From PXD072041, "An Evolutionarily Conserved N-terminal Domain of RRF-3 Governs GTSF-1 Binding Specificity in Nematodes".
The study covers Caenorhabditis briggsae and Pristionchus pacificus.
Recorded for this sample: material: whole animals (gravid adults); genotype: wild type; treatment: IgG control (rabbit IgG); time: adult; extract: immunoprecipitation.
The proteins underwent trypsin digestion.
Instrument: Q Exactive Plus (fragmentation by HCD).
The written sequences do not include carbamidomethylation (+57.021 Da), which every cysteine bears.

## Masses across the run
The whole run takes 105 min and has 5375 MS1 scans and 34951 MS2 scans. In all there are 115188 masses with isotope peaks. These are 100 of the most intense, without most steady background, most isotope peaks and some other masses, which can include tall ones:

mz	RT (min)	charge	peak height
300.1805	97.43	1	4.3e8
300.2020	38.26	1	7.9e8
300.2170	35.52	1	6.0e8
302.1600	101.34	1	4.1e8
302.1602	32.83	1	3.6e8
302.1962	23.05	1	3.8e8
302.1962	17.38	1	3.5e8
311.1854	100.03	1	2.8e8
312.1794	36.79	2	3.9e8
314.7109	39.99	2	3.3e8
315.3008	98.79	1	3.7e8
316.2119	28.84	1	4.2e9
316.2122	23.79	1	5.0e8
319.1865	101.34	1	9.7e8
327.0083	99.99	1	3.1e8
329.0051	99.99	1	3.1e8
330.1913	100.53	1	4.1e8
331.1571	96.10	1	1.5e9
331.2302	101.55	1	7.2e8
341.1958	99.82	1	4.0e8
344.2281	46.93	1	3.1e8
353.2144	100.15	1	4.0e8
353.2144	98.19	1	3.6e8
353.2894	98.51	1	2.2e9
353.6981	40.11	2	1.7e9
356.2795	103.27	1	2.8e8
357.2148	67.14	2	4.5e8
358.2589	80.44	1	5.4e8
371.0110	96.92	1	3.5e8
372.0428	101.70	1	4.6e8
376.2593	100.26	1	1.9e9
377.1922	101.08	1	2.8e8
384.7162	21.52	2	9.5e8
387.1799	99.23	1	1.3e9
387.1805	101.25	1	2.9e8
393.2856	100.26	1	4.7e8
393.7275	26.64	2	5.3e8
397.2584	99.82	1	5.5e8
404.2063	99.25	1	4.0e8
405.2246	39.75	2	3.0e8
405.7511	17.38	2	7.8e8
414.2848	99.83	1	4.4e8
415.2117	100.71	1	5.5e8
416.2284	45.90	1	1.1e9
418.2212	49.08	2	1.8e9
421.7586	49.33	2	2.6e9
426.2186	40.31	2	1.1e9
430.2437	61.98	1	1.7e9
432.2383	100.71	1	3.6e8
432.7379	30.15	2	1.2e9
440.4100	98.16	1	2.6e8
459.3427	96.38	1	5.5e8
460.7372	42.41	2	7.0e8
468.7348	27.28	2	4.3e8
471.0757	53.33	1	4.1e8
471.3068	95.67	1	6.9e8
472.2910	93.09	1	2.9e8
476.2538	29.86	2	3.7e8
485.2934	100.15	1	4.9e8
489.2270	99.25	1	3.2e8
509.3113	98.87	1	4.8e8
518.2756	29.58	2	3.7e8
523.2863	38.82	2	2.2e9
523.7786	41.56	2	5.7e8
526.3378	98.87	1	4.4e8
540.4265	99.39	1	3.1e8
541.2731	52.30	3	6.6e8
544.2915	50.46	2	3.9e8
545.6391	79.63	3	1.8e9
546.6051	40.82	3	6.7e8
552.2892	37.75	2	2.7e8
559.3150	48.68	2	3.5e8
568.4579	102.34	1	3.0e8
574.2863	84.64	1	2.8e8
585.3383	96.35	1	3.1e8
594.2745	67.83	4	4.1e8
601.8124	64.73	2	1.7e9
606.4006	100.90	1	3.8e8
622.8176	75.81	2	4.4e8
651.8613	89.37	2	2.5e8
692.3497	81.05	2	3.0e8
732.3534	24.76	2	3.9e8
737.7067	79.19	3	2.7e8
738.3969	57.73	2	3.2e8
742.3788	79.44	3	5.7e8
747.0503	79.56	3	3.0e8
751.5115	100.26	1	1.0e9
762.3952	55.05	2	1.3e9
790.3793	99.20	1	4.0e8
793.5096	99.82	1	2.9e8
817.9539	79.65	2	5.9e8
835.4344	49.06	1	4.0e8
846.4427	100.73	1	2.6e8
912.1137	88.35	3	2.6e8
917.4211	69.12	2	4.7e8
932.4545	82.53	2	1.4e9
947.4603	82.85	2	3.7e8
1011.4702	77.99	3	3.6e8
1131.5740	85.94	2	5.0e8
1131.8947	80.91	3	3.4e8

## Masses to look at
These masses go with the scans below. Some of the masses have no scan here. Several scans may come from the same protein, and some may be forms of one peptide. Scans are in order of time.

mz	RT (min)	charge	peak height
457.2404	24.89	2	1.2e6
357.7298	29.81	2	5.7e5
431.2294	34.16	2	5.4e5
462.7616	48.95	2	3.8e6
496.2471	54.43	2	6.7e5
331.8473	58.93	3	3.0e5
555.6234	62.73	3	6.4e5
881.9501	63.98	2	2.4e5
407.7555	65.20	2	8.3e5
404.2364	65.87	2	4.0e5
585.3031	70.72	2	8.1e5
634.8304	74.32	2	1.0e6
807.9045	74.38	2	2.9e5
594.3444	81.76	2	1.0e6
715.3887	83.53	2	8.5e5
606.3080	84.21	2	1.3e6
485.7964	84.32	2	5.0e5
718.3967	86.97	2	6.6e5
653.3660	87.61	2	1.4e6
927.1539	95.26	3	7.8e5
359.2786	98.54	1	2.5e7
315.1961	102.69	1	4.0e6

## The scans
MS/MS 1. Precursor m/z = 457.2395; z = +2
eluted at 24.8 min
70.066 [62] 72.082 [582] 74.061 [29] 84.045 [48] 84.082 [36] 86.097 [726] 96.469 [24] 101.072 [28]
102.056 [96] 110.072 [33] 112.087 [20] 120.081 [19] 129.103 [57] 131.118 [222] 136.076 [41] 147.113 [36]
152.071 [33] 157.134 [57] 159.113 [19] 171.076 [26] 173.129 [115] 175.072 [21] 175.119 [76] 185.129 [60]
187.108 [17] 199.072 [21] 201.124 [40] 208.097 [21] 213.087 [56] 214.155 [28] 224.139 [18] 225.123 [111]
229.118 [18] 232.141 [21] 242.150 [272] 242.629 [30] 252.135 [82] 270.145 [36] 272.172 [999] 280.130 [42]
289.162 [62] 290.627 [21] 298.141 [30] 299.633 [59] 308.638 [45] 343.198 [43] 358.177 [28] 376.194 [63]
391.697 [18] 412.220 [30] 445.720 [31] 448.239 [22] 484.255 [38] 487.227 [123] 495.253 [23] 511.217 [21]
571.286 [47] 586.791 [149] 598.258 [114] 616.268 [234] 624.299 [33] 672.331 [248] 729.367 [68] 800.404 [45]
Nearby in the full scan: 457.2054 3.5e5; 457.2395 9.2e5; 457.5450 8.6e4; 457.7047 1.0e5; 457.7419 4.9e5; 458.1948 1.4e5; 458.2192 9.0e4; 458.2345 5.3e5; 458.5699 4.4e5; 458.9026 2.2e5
Proposed sequence: LQTSPDPR (confident)
Assigned peaks: imm(P) = 70.066; imm(T) = 74.061; imm(Q-NH3) = 84.045; imm(L/I) = 86.097; imm(Q) = 101.072; imm(R-NH3) = 112.087; y1 = 175.119; int(PD) = 213.087; a2 = 214.155; b2-H2O = 224.139; b2-NH3 = 225.123; b2 = 242.150; y4²⁺ = 242.629; y2 = 272.172; b3 = 343.198; y7-H2O²⁺ = 391.697; b4-H2O = 412.220; p-H2O²⁺ = 448.239; y4 = 484.255; y5 = 571.286; b6-H2O = 624.299; y6 = 672.331

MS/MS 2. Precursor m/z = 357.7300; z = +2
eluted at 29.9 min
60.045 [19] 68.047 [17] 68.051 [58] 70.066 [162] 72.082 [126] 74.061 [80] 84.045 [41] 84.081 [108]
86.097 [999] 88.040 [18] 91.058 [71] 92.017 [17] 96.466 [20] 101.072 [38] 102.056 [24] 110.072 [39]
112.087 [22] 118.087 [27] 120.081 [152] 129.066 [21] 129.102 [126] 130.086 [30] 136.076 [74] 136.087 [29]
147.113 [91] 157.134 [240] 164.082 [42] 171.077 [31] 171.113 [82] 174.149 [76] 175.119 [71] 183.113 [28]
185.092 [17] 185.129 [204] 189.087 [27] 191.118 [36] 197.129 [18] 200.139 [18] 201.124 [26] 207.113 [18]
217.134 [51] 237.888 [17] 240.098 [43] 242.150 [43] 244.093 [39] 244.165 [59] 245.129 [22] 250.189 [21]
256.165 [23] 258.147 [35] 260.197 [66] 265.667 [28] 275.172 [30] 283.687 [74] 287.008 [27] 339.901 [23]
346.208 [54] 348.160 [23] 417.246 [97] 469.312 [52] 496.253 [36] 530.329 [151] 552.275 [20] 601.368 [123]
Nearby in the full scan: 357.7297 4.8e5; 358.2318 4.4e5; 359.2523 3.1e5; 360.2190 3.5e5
Proposed sequence: LAIAAQK (unlikely); alternatively LALAAQK (unlikely); alternatively IALAAQK (unlikely)
These differ only by I and L, which have the same mass.
Assigned peaks, assuming the first: imm(Q-NH3) = 84.045; imm(K-NH3) = 84.081; imm(L/I) = 86.097; imm(Q) = 101.072; y1-H2O = 129.102; y1-NH3 = 130.086; y1 = 147.113; a2 = 157.134; b2 = 185.129; int(AIA) = 256.165; y2-NH3 = 258.147; y5²⁺ = 265.667; y2 = 275.172; y3 = 346.208; y4 = 417.246; y5 = 530.329; y6 = 601.368

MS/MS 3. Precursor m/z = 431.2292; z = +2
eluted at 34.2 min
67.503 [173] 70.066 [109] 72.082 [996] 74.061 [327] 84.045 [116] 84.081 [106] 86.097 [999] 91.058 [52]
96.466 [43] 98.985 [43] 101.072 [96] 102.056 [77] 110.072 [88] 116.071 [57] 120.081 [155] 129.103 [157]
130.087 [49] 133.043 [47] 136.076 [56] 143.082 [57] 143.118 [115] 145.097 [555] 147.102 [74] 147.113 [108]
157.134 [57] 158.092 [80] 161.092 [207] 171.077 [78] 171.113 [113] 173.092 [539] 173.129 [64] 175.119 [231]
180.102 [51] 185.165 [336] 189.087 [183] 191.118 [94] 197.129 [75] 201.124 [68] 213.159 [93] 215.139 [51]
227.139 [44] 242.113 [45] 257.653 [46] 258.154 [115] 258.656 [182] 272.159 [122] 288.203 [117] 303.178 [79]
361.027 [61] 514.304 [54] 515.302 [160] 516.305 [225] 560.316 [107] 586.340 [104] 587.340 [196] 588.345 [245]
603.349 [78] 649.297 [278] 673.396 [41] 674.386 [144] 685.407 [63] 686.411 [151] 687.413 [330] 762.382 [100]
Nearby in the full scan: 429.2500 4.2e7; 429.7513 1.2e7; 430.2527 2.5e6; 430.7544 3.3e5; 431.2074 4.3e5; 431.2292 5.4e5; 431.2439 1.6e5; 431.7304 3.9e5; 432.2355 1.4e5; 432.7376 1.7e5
Proposed sequence: unidentified

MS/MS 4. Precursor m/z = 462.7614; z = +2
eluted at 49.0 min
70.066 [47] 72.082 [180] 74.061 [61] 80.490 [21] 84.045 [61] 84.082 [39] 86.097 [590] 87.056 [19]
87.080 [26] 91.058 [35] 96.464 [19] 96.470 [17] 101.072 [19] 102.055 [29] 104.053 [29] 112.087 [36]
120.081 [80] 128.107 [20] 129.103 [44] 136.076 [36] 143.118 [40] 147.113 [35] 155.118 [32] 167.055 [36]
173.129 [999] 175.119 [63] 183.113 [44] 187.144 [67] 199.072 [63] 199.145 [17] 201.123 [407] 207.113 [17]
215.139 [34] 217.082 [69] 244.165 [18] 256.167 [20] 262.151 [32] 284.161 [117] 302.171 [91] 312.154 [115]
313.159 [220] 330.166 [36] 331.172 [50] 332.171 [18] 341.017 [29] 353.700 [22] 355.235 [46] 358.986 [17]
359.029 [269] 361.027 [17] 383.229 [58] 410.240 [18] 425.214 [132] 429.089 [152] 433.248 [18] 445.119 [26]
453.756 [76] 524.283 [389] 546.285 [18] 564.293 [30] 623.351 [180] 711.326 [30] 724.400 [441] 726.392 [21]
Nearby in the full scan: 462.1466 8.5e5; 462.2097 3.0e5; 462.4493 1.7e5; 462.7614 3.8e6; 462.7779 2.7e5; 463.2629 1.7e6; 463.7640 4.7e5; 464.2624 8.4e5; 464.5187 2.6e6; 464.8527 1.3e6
Proposed sequence: SLTVVYSR (confident)
Assigned peaks: imm(V) = 72.082; imm(T) = 74.061; imm(L/I) = 86.097; imm(R-NH3) = 112.087; imm(Y) = 136.076; a2 = 173.129; y1 = 175.119; b2-H2O = 183.113; int(LT-CO) = 187.144; int(VV) = 199.145; b2 = 201.123; int(LT) = 215.139; y2 = 262.151; b3-H2O = 284.161; b3 = 302.171; y6-H2O²⁺ = 353.700; b4-H2O = 383.229; y7-H2O²⁺ = 410.240; y3 = 425.214; p-H2O²⁺ = 453.756; y4 = 524.283; y5 = 623.351; y6 = 724.400

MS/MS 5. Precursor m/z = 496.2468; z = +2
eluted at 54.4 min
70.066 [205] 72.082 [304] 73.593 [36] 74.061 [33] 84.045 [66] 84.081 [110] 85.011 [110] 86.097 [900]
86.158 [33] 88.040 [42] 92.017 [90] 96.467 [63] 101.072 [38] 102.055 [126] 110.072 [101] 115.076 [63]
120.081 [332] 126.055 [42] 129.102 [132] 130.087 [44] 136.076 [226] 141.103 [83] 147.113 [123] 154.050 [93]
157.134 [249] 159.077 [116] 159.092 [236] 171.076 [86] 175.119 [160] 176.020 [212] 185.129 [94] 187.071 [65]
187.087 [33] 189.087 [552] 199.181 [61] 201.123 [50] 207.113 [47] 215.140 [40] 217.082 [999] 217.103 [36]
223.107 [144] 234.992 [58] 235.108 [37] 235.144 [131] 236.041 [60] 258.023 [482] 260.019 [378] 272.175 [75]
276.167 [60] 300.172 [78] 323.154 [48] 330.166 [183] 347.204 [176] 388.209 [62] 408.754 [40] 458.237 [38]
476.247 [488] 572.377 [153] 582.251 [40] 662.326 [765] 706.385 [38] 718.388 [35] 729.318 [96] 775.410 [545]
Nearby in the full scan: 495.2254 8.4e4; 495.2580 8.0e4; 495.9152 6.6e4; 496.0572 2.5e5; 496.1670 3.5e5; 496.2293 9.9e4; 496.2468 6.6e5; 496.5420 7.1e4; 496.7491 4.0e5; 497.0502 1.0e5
Proposed sequence: SELWEATR (confident)
Assigned peaks: imm(T) = 74.061; imm(E-H2O) = 84.045; imm(L/I) = 86.097; imm(E) = 102.055; imm(W) = 159.092; y1 = 175.119; a2 = 189.087; b2 = 217.082; int(LW-CO) = 272.175; y2 = 276.167; int(LW) = 300.172; y5-NH3²⁺ = 323.154; b3 = 330.166; y3 = 347.204; y6²⁺ = 388.209; y4-H2O = 458.237; y4 = 476.247; y5 = 662.326; y6 = 775.410

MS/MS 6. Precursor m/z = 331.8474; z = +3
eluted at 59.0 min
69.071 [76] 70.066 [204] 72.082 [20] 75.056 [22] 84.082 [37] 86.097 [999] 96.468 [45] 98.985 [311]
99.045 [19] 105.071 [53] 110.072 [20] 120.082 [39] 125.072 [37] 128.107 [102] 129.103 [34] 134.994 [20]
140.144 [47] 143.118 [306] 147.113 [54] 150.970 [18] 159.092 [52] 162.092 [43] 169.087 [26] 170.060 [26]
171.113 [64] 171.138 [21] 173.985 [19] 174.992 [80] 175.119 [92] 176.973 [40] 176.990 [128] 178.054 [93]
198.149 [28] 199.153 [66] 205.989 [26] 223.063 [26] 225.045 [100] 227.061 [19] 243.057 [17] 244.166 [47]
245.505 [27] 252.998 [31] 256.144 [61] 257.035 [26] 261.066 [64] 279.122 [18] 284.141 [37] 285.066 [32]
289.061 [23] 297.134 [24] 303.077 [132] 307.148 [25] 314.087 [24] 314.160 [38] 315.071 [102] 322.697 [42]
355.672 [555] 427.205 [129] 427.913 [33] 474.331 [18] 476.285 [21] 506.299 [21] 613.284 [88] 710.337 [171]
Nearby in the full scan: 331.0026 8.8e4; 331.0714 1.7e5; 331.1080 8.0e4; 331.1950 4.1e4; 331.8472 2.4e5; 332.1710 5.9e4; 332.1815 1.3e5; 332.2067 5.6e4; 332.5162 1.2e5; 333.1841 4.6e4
Proposed sequence: IGIPWHDR (likely)
Assigned peaks: imm(P) = 70.066; imm(L/I) = 86.097; imm(H) = 110.072; a2 = 143.118; imm(W) = 159.092; b2 = 171.113; y1 = 175.119; int(PW-CO) = 256.144; int(PW) = 284.141; y4²⁺ = 307.148; y5²⁺ = 355.672; y3 = 427.205; y4 = 613.284; y5 = 710.337

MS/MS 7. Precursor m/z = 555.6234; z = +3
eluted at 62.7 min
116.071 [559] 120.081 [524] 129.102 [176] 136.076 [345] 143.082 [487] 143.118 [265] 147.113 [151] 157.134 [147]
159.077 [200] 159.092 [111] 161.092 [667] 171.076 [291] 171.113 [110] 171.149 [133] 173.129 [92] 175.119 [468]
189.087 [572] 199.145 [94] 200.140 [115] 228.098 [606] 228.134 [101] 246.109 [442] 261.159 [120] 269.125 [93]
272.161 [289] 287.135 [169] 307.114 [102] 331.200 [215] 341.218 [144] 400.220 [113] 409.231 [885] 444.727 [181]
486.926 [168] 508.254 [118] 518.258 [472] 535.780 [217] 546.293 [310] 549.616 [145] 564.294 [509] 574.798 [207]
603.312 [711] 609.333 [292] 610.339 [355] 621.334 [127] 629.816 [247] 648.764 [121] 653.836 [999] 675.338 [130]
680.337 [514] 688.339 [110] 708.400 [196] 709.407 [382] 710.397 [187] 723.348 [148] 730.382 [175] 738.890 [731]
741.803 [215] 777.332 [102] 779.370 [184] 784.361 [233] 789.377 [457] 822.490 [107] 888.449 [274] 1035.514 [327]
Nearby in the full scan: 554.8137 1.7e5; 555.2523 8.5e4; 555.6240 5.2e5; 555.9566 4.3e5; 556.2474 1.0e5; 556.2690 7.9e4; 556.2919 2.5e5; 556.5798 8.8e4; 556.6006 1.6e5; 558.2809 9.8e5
Proposed sequence: STGLTGLFVNEHPHR (confident)
Assigned peaks: imm(F) = 120.081; int(GL-CO) = 143.118; int(TG) = 159.077; a2 = 161.092; b2-H2O = 171.076; int(GL) = 171.113; y1 = 175.119; b2 = 189.087; b3-H2O = 228.098; b3 = 246.109; int(LF) = 261.159; int(TGL) = 272.161; y3 = 409.231; y7²⁺ = 444.727; y8²⁺ = 518.258; y4 = 546.293; p-H2O³⁺ = 549.616; y9²⁺ = 574.798; y10²⁺ = 603.312; y11²⁺ = 653.836; y5 = 675.338; y13-NH3²⁺ = 730.382; y13²⁺ = 738.890; y6 = 789.377; y7 = 888.449; y8 = 1035.514
Apparently also in the isolation window: ATNLVISYAR, charge 2, m/z 554.31; its peaks: b3 = 287.135; b4 = 400.220; y5 = 609.333; y6 = 708.400

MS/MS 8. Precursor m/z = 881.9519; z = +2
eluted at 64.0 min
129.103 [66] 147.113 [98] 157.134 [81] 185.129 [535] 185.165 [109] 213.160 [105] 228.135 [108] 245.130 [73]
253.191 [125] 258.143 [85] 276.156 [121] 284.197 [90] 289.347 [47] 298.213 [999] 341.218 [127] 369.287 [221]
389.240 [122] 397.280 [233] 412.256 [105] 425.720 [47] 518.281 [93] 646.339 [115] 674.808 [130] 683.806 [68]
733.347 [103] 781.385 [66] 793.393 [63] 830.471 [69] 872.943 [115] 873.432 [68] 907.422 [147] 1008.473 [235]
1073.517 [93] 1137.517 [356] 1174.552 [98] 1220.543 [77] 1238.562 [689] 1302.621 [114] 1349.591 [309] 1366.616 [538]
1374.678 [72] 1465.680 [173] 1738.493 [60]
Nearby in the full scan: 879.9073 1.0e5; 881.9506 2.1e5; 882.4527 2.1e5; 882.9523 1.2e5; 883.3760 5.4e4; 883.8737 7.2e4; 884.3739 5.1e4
Proposed sequence: LALVQTETNM[+15.9949]QELEK (confident)
Assigned peaks: y1-H2O = 129.103; y1 = 147.113; a2 = 157.134; b2 = 185.129; int(LV-CO) = 185.165; int(LV) = 213.160; int(VQ) = 228.135; y2-H2O = 258.143; y2 = 276.156; int(ALV) = 284.197; b3 = 298.213; int(LVQ) = 341.218; a4 = 369.287; y3 = 389.240; b4 = 397.280; int(ALVQ) = 412.256; y4 = 518.281; y5 = 646.339; y11-H2O²⁺ = 674.808; y11²⁺ = 683.806; y12²⁺ = 733.347; y13-NH3²⁺ = 781.385; p-H2O²⁺ = 872.943; p-NH3²⁺ = 873.432; y7 = 907.422; y8 = 1008.473; y9-CH4SO = 1073.517; y9 = 1137.517; y10-H2O = 1220.543; y10 = 1238.562; y11-CH4SO = 1302.621; y11-NH3 = 1349.591; y11 = 1366.616; b12 = 1374.678; y12 = 1465.680

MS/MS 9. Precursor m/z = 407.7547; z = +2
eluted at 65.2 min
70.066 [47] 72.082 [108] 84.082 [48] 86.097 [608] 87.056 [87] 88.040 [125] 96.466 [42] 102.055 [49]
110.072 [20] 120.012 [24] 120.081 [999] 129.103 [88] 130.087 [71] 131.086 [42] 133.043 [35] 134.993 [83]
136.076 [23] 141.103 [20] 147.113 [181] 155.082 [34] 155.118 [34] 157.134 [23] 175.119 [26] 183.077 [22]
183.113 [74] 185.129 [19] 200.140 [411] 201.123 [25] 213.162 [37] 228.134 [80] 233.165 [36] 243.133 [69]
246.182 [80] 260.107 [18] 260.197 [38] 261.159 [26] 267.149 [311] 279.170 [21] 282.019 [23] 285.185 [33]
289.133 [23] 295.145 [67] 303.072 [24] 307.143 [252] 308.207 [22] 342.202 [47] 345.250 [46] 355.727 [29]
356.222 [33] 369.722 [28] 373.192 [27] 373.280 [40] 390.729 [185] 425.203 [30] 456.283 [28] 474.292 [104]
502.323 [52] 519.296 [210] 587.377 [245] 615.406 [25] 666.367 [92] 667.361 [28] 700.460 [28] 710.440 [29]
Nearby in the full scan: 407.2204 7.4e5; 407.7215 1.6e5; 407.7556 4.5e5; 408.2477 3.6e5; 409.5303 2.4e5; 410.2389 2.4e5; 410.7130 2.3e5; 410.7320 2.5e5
Proposed sequence: NLLEVVK (confident)
Assigned peaks: imm(V) = 72.082; imm(K-NH3) = 84.082; imm(L/I) = 86.097; a1 = 87.056; imm(E) = 102.055; y1-H2O = 129.103; y1-NH3 = 130.087; y1 = 147.113; a2 = 200.140; b2 = 228.134; y2 = 246.182; y5-H2O²⁺ = 285.185; int(LEV) = 342.202; y3 = 345.250; y4-H2O = 456.283; y4 = 474.292; y5 = 587.377; y6 = 700.460

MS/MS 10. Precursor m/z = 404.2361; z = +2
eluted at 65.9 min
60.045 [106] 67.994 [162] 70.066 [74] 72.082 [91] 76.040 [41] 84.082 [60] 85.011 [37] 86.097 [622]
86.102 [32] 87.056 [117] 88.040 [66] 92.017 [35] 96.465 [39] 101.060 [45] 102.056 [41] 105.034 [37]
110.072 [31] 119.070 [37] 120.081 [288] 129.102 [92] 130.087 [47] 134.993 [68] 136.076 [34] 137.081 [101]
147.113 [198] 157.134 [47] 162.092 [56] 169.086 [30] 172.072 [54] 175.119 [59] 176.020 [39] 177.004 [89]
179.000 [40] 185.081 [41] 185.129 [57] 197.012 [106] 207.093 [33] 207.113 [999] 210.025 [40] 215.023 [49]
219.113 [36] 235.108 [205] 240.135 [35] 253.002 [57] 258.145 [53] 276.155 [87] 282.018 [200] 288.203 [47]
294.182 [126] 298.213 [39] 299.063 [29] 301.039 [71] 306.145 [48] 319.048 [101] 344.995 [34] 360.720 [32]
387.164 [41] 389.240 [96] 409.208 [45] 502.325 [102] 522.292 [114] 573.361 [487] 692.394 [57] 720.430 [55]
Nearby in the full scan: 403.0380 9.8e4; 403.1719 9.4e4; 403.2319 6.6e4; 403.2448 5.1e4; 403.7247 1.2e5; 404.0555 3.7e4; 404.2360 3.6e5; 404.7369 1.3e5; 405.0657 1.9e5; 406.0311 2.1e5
Proposed sequence: SFALLEK (confident)
Assigned peaks: a1 = 60.045; imm(K-NH3) = 84.082; imm(L/I) = 86.097; imm(E) = 102.056; imm(F) = 120.081; y1-H2O = 129.102; y1-NH3 = 130.087; y1 = 147.113; int(AL-CO) = 157.134; int(AL) = 185.129; a2 = 207.113; int(FA) = 219.113; b2 = 235.108; y2-H2O = 258.145; y2 = 276.155; int(ALL) = 298.213; b3 = 306.145; y6²⁺ = 360.720; y3 = 389.240; y4 = 502.325; y5 = 573.361; y6 = 720.430

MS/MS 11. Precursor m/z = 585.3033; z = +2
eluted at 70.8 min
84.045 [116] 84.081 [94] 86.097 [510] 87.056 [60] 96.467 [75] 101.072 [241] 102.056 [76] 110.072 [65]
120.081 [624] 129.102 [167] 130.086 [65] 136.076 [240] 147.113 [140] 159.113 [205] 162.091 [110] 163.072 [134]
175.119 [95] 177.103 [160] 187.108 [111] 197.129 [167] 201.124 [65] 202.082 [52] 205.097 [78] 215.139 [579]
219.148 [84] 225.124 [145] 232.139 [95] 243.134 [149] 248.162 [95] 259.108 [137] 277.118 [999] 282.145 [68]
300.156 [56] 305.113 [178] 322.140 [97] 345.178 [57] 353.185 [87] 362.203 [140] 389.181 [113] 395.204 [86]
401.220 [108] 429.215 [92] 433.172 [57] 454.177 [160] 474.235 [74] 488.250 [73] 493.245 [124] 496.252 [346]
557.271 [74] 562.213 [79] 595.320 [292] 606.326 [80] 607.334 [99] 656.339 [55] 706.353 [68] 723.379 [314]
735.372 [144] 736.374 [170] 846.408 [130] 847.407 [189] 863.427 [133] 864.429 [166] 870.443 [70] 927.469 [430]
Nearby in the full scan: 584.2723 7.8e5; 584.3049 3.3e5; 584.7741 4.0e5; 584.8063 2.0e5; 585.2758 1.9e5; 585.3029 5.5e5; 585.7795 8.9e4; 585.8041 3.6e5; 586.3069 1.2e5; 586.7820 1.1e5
Proposed sequence: EIGFQVTYGR (confident)
Assigned peaks: imm(E-H2O) = 84.045; imm(L/I) = 86.097; imm(Q) = 101.072; a1 = 102.056; imm(F) = 120.081; imm(Y) = 136.076; y1 = 175.119; int(GF-CO) = 177.103; int(VT) = 201.124; int(GF) = 205.097; a2 = 215.139; b2-H2O = 225.124; y2 = 232.139; b2 = 243.134; b3-H2O = 282.145; b3 = 300.156; int(TYG) = 322.140; y6-H2O²⁺ = 353.185; y3 = 395.204; b4-H2O = 429.215; y4 = 496.252; b5-H2O = 557.271; y5 = 595.320; b6-H2O = 656.339; y6-NH3 = 706.353; y6 = 723.379; y7 = 870.443; y8 = 927.469

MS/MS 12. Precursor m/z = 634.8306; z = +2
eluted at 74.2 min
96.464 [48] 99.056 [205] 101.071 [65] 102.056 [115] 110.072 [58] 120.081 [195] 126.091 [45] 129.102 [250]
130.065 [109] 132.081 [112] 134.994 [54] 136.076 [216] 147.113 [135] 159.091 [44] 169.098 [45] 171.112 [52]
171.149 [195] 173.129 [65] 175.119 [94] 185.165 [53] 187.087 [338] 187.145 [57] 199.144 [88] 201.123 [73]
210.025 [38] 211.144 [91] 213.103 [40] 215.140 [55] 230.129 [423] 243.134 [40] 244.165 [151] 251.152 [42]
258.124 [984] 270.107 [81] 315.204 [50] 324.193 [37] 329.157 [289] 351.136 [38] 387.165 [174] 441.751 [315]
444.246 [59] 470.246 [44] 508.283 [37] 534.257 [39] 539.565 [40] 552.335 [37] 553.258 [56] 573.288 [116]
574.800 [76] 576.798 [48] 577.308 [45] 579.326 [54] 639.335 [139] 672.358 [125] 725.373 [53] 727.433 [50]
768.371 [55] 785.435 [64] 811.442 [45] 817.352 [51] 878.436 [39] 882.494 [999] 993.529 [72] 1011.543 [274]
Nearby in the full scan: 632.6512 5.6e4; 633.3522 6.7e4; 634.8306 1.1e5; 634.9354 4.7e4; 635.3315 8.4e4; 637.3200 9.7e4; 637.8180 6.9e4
Proposed sequence: AWEPLVEEAPK (confident)
Assigned peaks: imm(E) = 102.056; y1-H2O = 129.102; y1 = 147.113; imm(W) = 159.091; int(AP) = 169.098; int(PL) = 211.144; a2 = 230.129; y2 = 244.165; b2 = 258.124; y3 = 315.204; b3 = 387.165; y8²⁺ = 441.751; y4 = 444.246; y5 = 573.288; int(PLVEEA) = 639.335; y6 = 672.358; y7 = 785.435; y8 = 882.494; y9-H2O = 993.529; y9 = 1011.543

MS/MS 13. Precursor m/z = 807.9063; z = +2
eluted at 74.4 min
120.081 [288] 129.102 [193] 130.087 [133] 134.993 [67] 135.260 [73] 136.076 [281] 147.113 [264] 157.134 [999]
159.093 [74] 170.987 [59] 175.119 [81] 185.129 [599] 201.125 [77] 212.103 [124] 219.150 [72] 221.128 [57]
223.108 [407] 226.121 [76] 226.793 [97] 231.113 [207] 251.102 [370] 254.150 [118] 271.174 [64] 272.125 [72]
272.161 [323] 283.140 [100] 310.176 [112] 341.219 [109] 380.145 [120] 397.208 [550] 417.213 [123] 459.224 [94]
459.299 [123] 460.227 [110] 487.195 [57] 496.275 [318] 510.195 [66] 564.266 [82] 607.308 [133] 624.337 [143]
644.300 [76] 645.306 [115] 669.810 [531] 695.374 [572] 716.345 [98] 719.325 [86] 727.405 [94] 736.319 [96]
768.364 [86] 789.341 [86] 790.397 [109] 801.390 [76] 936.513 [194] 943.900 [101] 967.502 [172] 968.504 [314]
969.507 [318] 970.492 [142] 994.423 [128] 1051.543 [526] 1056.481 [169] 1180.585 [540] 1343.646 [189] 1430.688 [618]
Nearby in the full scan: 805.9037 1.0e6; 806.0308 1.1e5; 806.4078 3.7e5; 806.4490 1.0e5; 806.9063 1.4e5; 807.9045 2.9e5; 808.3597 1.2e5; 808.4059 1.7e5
Proposed sequence: AISYEDQLAQVSYK (confident)
Assigned peaks: y1-H2O = 129.102; y1-NH3 = 130.087; imm(Y) = 136.076; y1 = 147.113; a2 = 157.134; b2 = 185.129; int(IS) = 201.125; int(SY-CO) = 223.108; int(SY) = 251.102; b3-H2O = 254.150; b3 = 272.161; y2 = 310.176; int(SYE) = 380.145; y3 = 397.208; b4-H2O = 417.213; y4 = 496.275; b5 = 564.266; y5-NH3 = 607.308; y5 = 624.337; y6 = 695.374; b7-H2O = 789.341; y8 = 936.513; y9 = 1051.543; y10 = 1180.585; y11 = 1343.646; y12 = 1430.688

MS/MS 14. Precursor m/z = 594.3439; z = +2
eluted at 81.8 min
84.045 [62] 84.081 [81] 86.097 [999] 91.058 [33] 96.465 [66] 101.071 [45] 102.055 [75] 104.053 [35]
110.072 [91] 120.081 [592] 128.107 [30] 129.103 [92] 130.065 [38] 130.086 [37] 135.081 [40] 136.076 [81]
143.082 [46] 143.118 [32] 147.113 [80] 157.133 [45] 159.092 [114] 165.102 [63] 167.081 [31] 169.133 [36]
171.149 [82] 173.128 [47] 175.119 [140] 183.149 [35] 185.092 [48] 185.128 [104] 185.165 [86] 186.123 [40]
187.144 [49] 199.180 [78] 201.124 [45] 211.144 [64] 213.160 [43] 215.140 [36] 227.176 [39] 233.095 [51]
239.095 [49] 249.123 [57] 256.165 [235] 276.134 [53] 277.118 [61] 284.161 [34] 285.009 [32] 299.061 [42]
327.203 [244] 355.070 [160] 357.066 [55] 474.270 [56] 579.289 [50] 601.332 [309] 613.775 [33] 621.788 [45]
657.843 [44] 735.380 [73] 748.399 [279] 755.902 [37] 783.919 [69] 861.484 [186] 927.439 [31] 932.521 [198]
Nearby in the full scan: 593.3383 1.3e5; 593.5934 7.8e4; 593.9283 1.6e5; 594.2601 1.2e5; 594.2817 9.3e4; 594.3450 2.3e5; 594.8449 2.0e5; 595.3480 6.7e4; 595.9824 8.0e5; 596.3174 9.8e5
Proposed sequence: AAIALFPTVER (confident)
Assigned peaks: imm(E-H2O) = 84.045; imm(L/I) = 86.097; imm(E) = 102.055; imm(F) = 120.081; b2 = 143.082; int(AI-CO) = 157.133; int(TV-CO) = 173.128; y1 = 175.119; int(AI) = 185.128; int(TV) = 201.124; b3 = 256.165; b4 = 327.203; y5 = 601.332; y6 = 748.399; y7 = 861.484; y8 = 932.521

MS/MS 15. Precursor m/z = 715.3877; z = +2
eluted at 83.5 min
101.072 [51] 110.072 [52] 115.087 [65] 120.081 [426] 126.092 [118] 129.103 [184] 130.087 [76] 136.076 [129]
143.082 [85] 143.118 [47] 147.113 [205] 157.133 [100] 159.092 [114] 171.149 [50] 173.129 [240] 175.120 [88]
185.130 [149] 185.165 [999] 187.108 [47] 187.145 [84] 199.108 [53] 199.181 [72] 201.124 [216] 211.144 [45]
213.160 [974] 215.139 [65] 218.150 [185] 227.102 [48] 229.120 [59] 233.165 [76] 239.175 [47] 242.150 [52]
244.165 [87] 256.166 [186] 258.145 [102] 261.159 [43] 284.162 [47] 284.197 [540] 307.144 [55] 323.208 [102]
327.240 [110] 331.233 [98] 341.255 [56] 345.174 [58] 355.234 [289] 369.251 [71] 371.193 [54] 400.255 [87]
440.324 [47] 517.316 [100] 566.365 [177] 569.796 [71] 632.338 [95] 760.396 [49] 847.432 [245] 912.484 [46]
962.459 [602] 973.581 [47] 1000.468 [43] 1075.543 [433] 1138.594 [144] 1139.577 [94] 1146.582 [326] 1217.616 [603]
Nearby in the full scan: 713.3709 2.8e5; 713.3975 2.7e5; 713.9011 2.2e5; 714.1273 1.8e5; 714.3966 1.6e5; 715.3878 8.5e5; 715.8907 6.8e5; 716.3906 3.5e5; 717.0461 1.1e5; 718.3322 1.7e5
Proposed sequence: VLAALDSQDWLAK (confident)
Assigned peaks: imm(Q) = 101.072; int(AA-CO) = 115.087; y1-H2O = 129.103; y1-NH3 = 130.087; int(AA) = 143.082; y1 = 147.113; int(LA-CO) = 157.133; imm(W) = 159.092; int(LA) = 185.130; a2 = 185.165; y2-NH3 = 201.124; b2 = 213.160; y2 = 218.150; int(LD) = 229.120; int(LAA) = 256.166; b3 = 284.197; a4 = 327.240; y3 = 331.233; b4 = 355.234; int(LAAL) = 369.251; int(AALD) = 371.193; y4 = 517.316; y5 = 632.338; y6 = 760.396; y7 = 847.432; y8 = 962.459; y9 = 1075.543; y10 = 1146.582; y11 = 1217.616

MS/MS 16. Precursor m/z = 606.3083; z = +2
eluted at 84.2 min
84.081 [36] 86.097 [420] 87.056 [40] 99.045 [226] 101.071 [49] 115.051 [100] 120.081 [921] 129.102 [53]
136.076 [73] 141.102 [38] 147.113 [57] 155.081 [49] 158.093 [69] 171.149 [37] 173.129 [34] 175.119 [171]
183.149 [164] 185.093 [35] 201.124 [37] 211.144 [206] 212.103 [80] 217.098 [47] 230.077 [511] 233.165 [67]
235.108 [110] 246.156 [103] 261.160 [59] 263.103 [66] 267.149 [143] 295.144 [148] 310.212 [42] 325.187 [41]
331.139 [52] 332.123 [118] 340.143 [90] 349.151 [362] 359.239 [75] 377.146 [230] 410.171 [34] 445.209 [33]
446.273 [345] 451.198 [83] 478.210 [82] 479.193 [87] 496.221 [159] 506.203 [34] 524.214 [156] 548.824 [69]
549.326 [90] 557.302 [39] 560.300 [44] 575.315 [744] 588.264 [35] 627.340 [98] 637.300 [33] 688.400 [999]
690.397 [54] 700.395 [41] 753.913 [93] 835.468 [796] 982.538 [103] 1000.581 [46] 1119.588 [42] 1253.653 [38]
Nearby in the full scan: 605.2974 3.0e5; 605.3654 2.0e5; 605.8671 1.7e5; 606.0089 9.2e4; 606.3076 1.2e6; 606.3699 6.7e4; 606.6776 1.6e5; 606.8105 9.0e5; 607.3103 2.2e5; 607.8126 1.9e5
Proposed sequence: GGDFFIESLAR (confident)
Assigned peaks: imm(L/I) = 86.097; a2 = 87.056; b2 = 115.051; imm(F) = 120.081; y1-NH3 = 158.093; int(SL-CO) = 173.129; y1 = 175.119; int(SL) = 201.124; b3 = 230.077; int(FI-CO) = 233.165; int(DF-CO) = 235.108; y2 = 246.156; int(FI) = 261.160; int(DF) = 263.103; int(FF-CO) = 267.149; int(FF) = 295.144; a4 = 349.151; y3 = 359.239; b4 = 377.146; int(DFF) = 410.171; y4 = 446.273; a5 = 496.221; b5-H2O = 506.203; b5 = 524.214; y5-H2O = 557.302; y5 = 575.315; b6 = 637.300; y6 = 688.400; y7 = 835.468; y8 = 982.538

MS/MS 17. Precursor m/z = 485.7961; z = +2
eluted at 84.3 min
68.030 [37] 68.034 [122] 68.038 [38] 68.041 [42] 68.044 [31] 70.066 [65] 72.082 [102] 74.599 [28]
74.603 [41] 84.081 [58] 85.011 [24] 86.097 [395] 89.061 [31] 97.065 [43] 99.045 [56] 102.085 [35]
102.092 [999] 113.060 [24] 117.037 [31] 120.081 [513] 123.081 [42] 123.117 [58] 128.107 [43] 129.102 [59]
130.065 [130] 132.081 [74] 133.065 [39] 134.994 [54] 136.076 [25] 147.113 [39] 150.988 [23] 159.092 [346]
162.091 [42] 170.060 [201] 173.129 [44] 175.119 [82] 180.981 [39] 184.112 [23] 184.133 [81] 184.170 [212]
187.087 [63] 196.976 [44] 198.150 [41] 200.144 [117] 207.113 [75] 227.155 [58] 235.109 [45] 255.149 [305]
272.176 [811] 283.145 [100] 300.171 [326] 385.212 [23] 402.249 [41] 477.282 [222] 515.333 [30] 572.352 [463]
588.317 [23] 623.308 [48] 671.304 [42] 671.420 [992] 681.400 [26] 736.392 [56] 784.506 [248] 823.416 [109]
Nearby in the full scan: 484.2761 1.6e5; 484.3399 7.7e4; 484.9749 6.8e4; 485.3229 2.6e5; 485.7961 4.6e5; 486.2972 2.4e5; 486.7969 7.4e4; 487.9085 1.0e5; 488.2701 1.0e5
Proposed sequence: WLVGLNLR (confident)
Assigned peaks: imm(V) = 72.082; imm(L/I) = 86.097; imm(W) = 159.092; y1 = 175.119; a2 = 272.176; b2 = 300.171; y3 = 402.249; p-NH3²⁺ = 477.282; y4 = 515.333; y5 = 572.352; y6 = 671.420; y7 = 784.506

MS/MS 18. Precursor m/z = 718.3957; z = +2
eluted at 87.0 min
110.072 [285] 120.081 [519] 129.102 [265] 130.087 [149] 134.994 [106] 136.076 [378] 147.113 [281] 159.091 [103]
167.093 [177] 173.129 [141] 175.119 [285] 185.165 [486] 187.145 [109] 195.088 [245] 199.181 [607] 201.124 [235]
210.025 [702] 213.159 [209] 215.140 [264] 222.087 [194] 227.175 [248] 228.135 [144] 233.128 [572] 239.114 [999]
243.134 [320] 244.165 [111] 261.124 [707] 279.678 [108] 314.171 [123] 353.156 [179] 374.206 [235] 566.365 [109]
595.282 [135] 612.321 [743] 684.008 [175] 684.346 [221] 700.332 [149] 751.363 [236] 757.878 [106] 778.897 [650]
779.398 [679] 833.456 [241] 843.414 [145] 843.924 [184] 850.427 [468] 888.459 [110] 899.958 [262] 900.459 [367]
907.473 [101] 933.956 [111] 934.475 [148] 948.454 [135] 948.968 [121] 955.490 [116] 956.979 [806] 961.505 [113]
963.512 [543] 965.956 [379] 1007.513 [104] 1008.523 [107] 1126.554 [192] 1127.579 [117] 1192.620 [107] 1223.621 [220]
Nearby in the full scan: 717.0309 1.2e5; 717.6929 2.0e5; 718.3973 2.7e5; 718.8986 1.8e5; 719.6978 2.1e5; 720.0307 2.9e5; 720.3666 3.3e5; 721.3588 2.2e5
Proposed sequence: VLPYIVDDFNIK (probable)
Assigned peaks: imm(F) = 120.081; y1-H2O = 129.102; y1-NH3 = 130.087; imm(Y) = 136.076; y1 = 147.113; a2 = 185.165; b2 = 213.159; int(LPY) = 374.206; y10²⁺ = 612.321; y6 = 751.363; y7 = 850.427; y8 = 963.512; y10 = 1223.621

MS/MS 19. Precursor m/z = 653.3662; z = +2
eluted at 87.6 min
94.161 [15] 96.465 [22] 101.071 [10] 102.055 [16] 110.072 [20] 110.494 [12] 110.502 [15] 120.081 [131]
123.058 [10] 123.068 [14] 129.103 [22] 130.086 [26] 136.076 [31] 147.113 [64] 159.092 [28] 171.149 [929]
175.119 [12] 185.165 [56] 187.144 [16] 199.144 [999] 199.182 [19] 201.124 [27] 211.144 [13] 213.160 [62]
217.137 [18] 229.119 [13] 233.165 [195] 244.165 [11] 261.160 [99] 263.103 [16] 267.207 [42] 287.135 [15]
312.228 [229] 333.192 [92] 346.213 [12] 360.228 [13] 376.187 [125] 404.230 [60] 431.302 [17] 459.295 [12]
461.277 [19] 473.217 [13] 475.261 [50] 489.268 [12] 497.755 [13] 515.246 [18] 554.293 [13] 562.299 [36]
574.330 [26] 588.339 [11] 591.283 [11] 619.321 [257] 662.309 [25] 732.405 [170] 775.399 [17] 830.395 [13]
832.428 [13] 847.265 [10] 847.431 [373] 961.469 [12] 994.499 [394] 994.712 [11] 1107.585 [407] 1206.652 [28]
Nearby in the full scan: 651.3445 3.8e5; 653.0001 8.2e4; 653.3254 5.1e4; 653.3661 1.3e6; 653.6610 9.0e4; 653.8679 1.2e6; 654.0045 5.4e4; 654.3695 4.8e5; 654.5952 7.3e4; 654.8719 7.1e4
Proposed sequence: VVLFDIGSAAWK (confident)
Assigned peaks: imm(F) = 120.081; y1-H2O = 129.103; y1-NH3 = 130.086; y1 = 147.113; imm(W) = 159.092; a2 = 171.149; int(VL-CO) = 185.165; b2 = 199.144; int(DI-CO) = 201.124; int(VL) = 213.160; int(DI) = 229.119; int(LF-CO) = 233.165; int(LF) = 261.160; int(FD) = 263.103; int(GSAA) = 287.135; b3 = 312.228; y2 = 333.192; int(VLF) = 360.228; int(LFD) = 376.187; y3 = 404.230; a4 = 431.302; b4 = 459.295; int(LFDI) = 489.268; y9²⁺ = 497.755; y10²⁺ = 554.293; y5 = 562.299; y6 = 619.321; y7 = 732.405; y8 = 847.431; y9 = 994.499; y10 = 1107.585; y11 = 1206.652

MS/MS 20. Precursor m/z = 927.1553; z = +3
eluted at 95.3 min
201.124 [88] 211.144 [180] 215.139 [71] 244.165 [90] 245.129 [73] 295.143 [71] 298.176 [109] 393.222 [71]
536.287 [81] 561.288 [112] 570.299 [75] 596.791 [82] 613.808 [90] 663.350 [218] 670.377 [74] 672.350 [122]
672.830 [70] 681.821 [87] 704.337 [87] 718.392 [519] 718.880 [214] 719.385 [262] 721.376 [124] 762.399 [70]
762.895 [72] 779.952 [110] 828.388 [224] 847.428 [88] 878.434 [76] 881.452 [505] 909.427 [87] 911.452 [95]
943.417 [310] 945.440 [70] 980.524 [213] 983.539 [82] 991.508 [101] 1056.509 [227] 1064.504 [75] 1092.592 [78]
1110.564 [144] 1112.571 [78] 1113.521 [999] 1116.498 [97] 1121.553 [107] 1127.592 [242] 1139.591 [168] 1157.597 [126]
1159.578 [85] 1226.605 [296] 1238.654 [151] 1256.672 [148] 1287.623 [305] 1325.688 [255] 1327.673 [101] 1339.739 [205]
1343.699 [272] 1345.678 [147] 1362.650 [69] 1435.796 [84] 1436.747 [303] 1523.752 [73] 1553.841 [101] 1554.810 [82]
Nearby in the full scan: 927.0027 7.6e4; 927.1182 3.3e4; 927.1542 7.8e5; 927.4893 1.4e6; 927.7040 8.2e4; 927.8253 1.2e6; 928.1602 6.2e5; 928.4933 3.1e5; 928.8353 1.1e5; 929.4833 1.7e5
Proposed sequence: VIFHPEFLSSVSPLIGLDYEDFVR (probable)
Assigned peaks: int(LS) = 201.124; int(PL) = 211.144; int(SPL) = 298.176; y4 = 536.287; b10-H2O²⁺ = 570.299; y10²⁺ = 613.808; b12-H2O²⁺ = 663.350; b12²⁺ = 672.350; y12²⁺ = 718.880; y12²⁺ isotope = 719.385; y13²⁺ = 762.399; y13²⁺ isotope = 762.895; y6 = 828.388; y7 = 943.417; b8 = 983.539; y8 = 1056.509; y9 = 1113.521; b10-H2O = 1139.591; b10 = 1157.597; y10 = 1226.605; b11-H2O = 1238.654; b11 = 1256.672; b12-H2O = 1325.688; b12 = 1343.699; y12 = 1436.747; y13 = 1523.752; b14 = 1553.841

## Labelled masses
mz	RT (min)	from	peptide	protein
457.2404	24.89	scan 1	LQTSPDPR	Glycogen [starch] synthase (A0A454XLE8)
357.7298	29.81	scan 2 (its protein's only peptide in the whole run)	LAIAAQK (I or L uncertain)	Glutathione S-transferase kappa (A0A454Y3V5) (rests on one peptide)
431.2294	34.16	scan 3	unlabelled	-
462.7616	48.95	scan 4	SLTVVYSR	Uncharacterized protein (A0A2A6BYN9)
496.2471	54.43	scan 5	SELWEATR	Glycogen [starch] synthase (A0A454XLE8)
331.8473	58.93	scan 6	IGIPWHDR (uncertain)	Glycogen [starch] synthase (A0A454XLE8), if the peptide is right
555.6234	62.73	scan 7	STGLTGLFVNEHPHR	Uncharacterized protein (A0A2A6BYN9)
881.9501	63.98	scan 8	LALVQTETNM[+15.9949]QELEK	Uncharacterized protein (A0A2A6BYN9)
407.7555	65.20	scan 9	NLLEVVK	Malic enzyme (A0A2A6B998)
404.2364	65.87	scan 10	SFALLEK	COP9 signalosome complex subunit 4 (A0A8R1U3L7)
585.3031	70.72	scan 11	EIGFQVTYGR	Glycogen [starch] synthase (A0A454XLE8)
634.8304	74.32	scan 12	AWEPLVEEAPK	Uncharacterized protein (A0A2A6BYN9)
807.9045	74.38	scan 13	AISYEDQLAQVSYK	COP9 signalosome complex subunit 4 (A0A8R1U3L7)
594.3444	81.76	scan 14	AAIALFPTVER	Lipid droplet-associated hydrolase (A0A2A6C8I7)
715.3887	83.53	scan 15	VLAALDSQDWLAK	Lipid droplet-associated hydrolase (A0A2A6C8I7)
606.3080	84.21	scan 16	GGDFFIESLAR	Glycogen [starch] synthase (A0A454XLE8)
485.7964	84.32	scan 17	WLVGLNLR	Lipid droplet-associated hydrolase (A0A2A6C8I7)
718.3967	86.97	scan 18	VLPYIVDDFNIK	Lipid droplet-associated hydrolase (A0A2A6C8I7)
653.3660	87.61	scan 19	VVLFDIGSAAWK	Glycogen [starch] synthase (A0A454XLE8)
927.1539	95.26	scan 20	VIFHPEFLSSVSPLIGLDYEDFVR	Glycogen [starch] synthase (A0A454XLE8)
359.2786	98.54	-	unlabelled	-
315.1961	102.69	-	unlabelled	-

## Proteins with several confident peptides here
- Scans 1, 5, 11, 16, 19 and 20: 6 peptides of Glycogen [starch] synthase (WBGene00111229, A0A454XLE8, Pristionchus pacificus). These scans cover residues 118-127, 136-147, 153-160, 362-372, 377-384 and 503-526 of its 699 residues. Scan 6 may belong here too.
- Scans 4, 7, 8 and 12: 4 peptides of Uncharacterized protein (WBGene00277085, A0A2A6BYN9, Pristionchus pacificus). These scans cover residues 45-67, 93-107 and 136-146 of its 154 residues.
- Scans 10 and 13: 2 peptides of COP9 signalosome complex subunit 4 (WBGene00092909, A0A8R1U3L7, Pristionchus pacificus). These scans cover residues 115-128 and 281-287 of its 424 residues.
- Scans 14, 15, 17 and 18: 4 peptides of Lipid droplet-associated hydrolase (WBGene00273341, A0A2A6C8I7, Pristionchus pacificus). These scans cover residues 200-222, 235-247 and 263-270 of its 376 residues.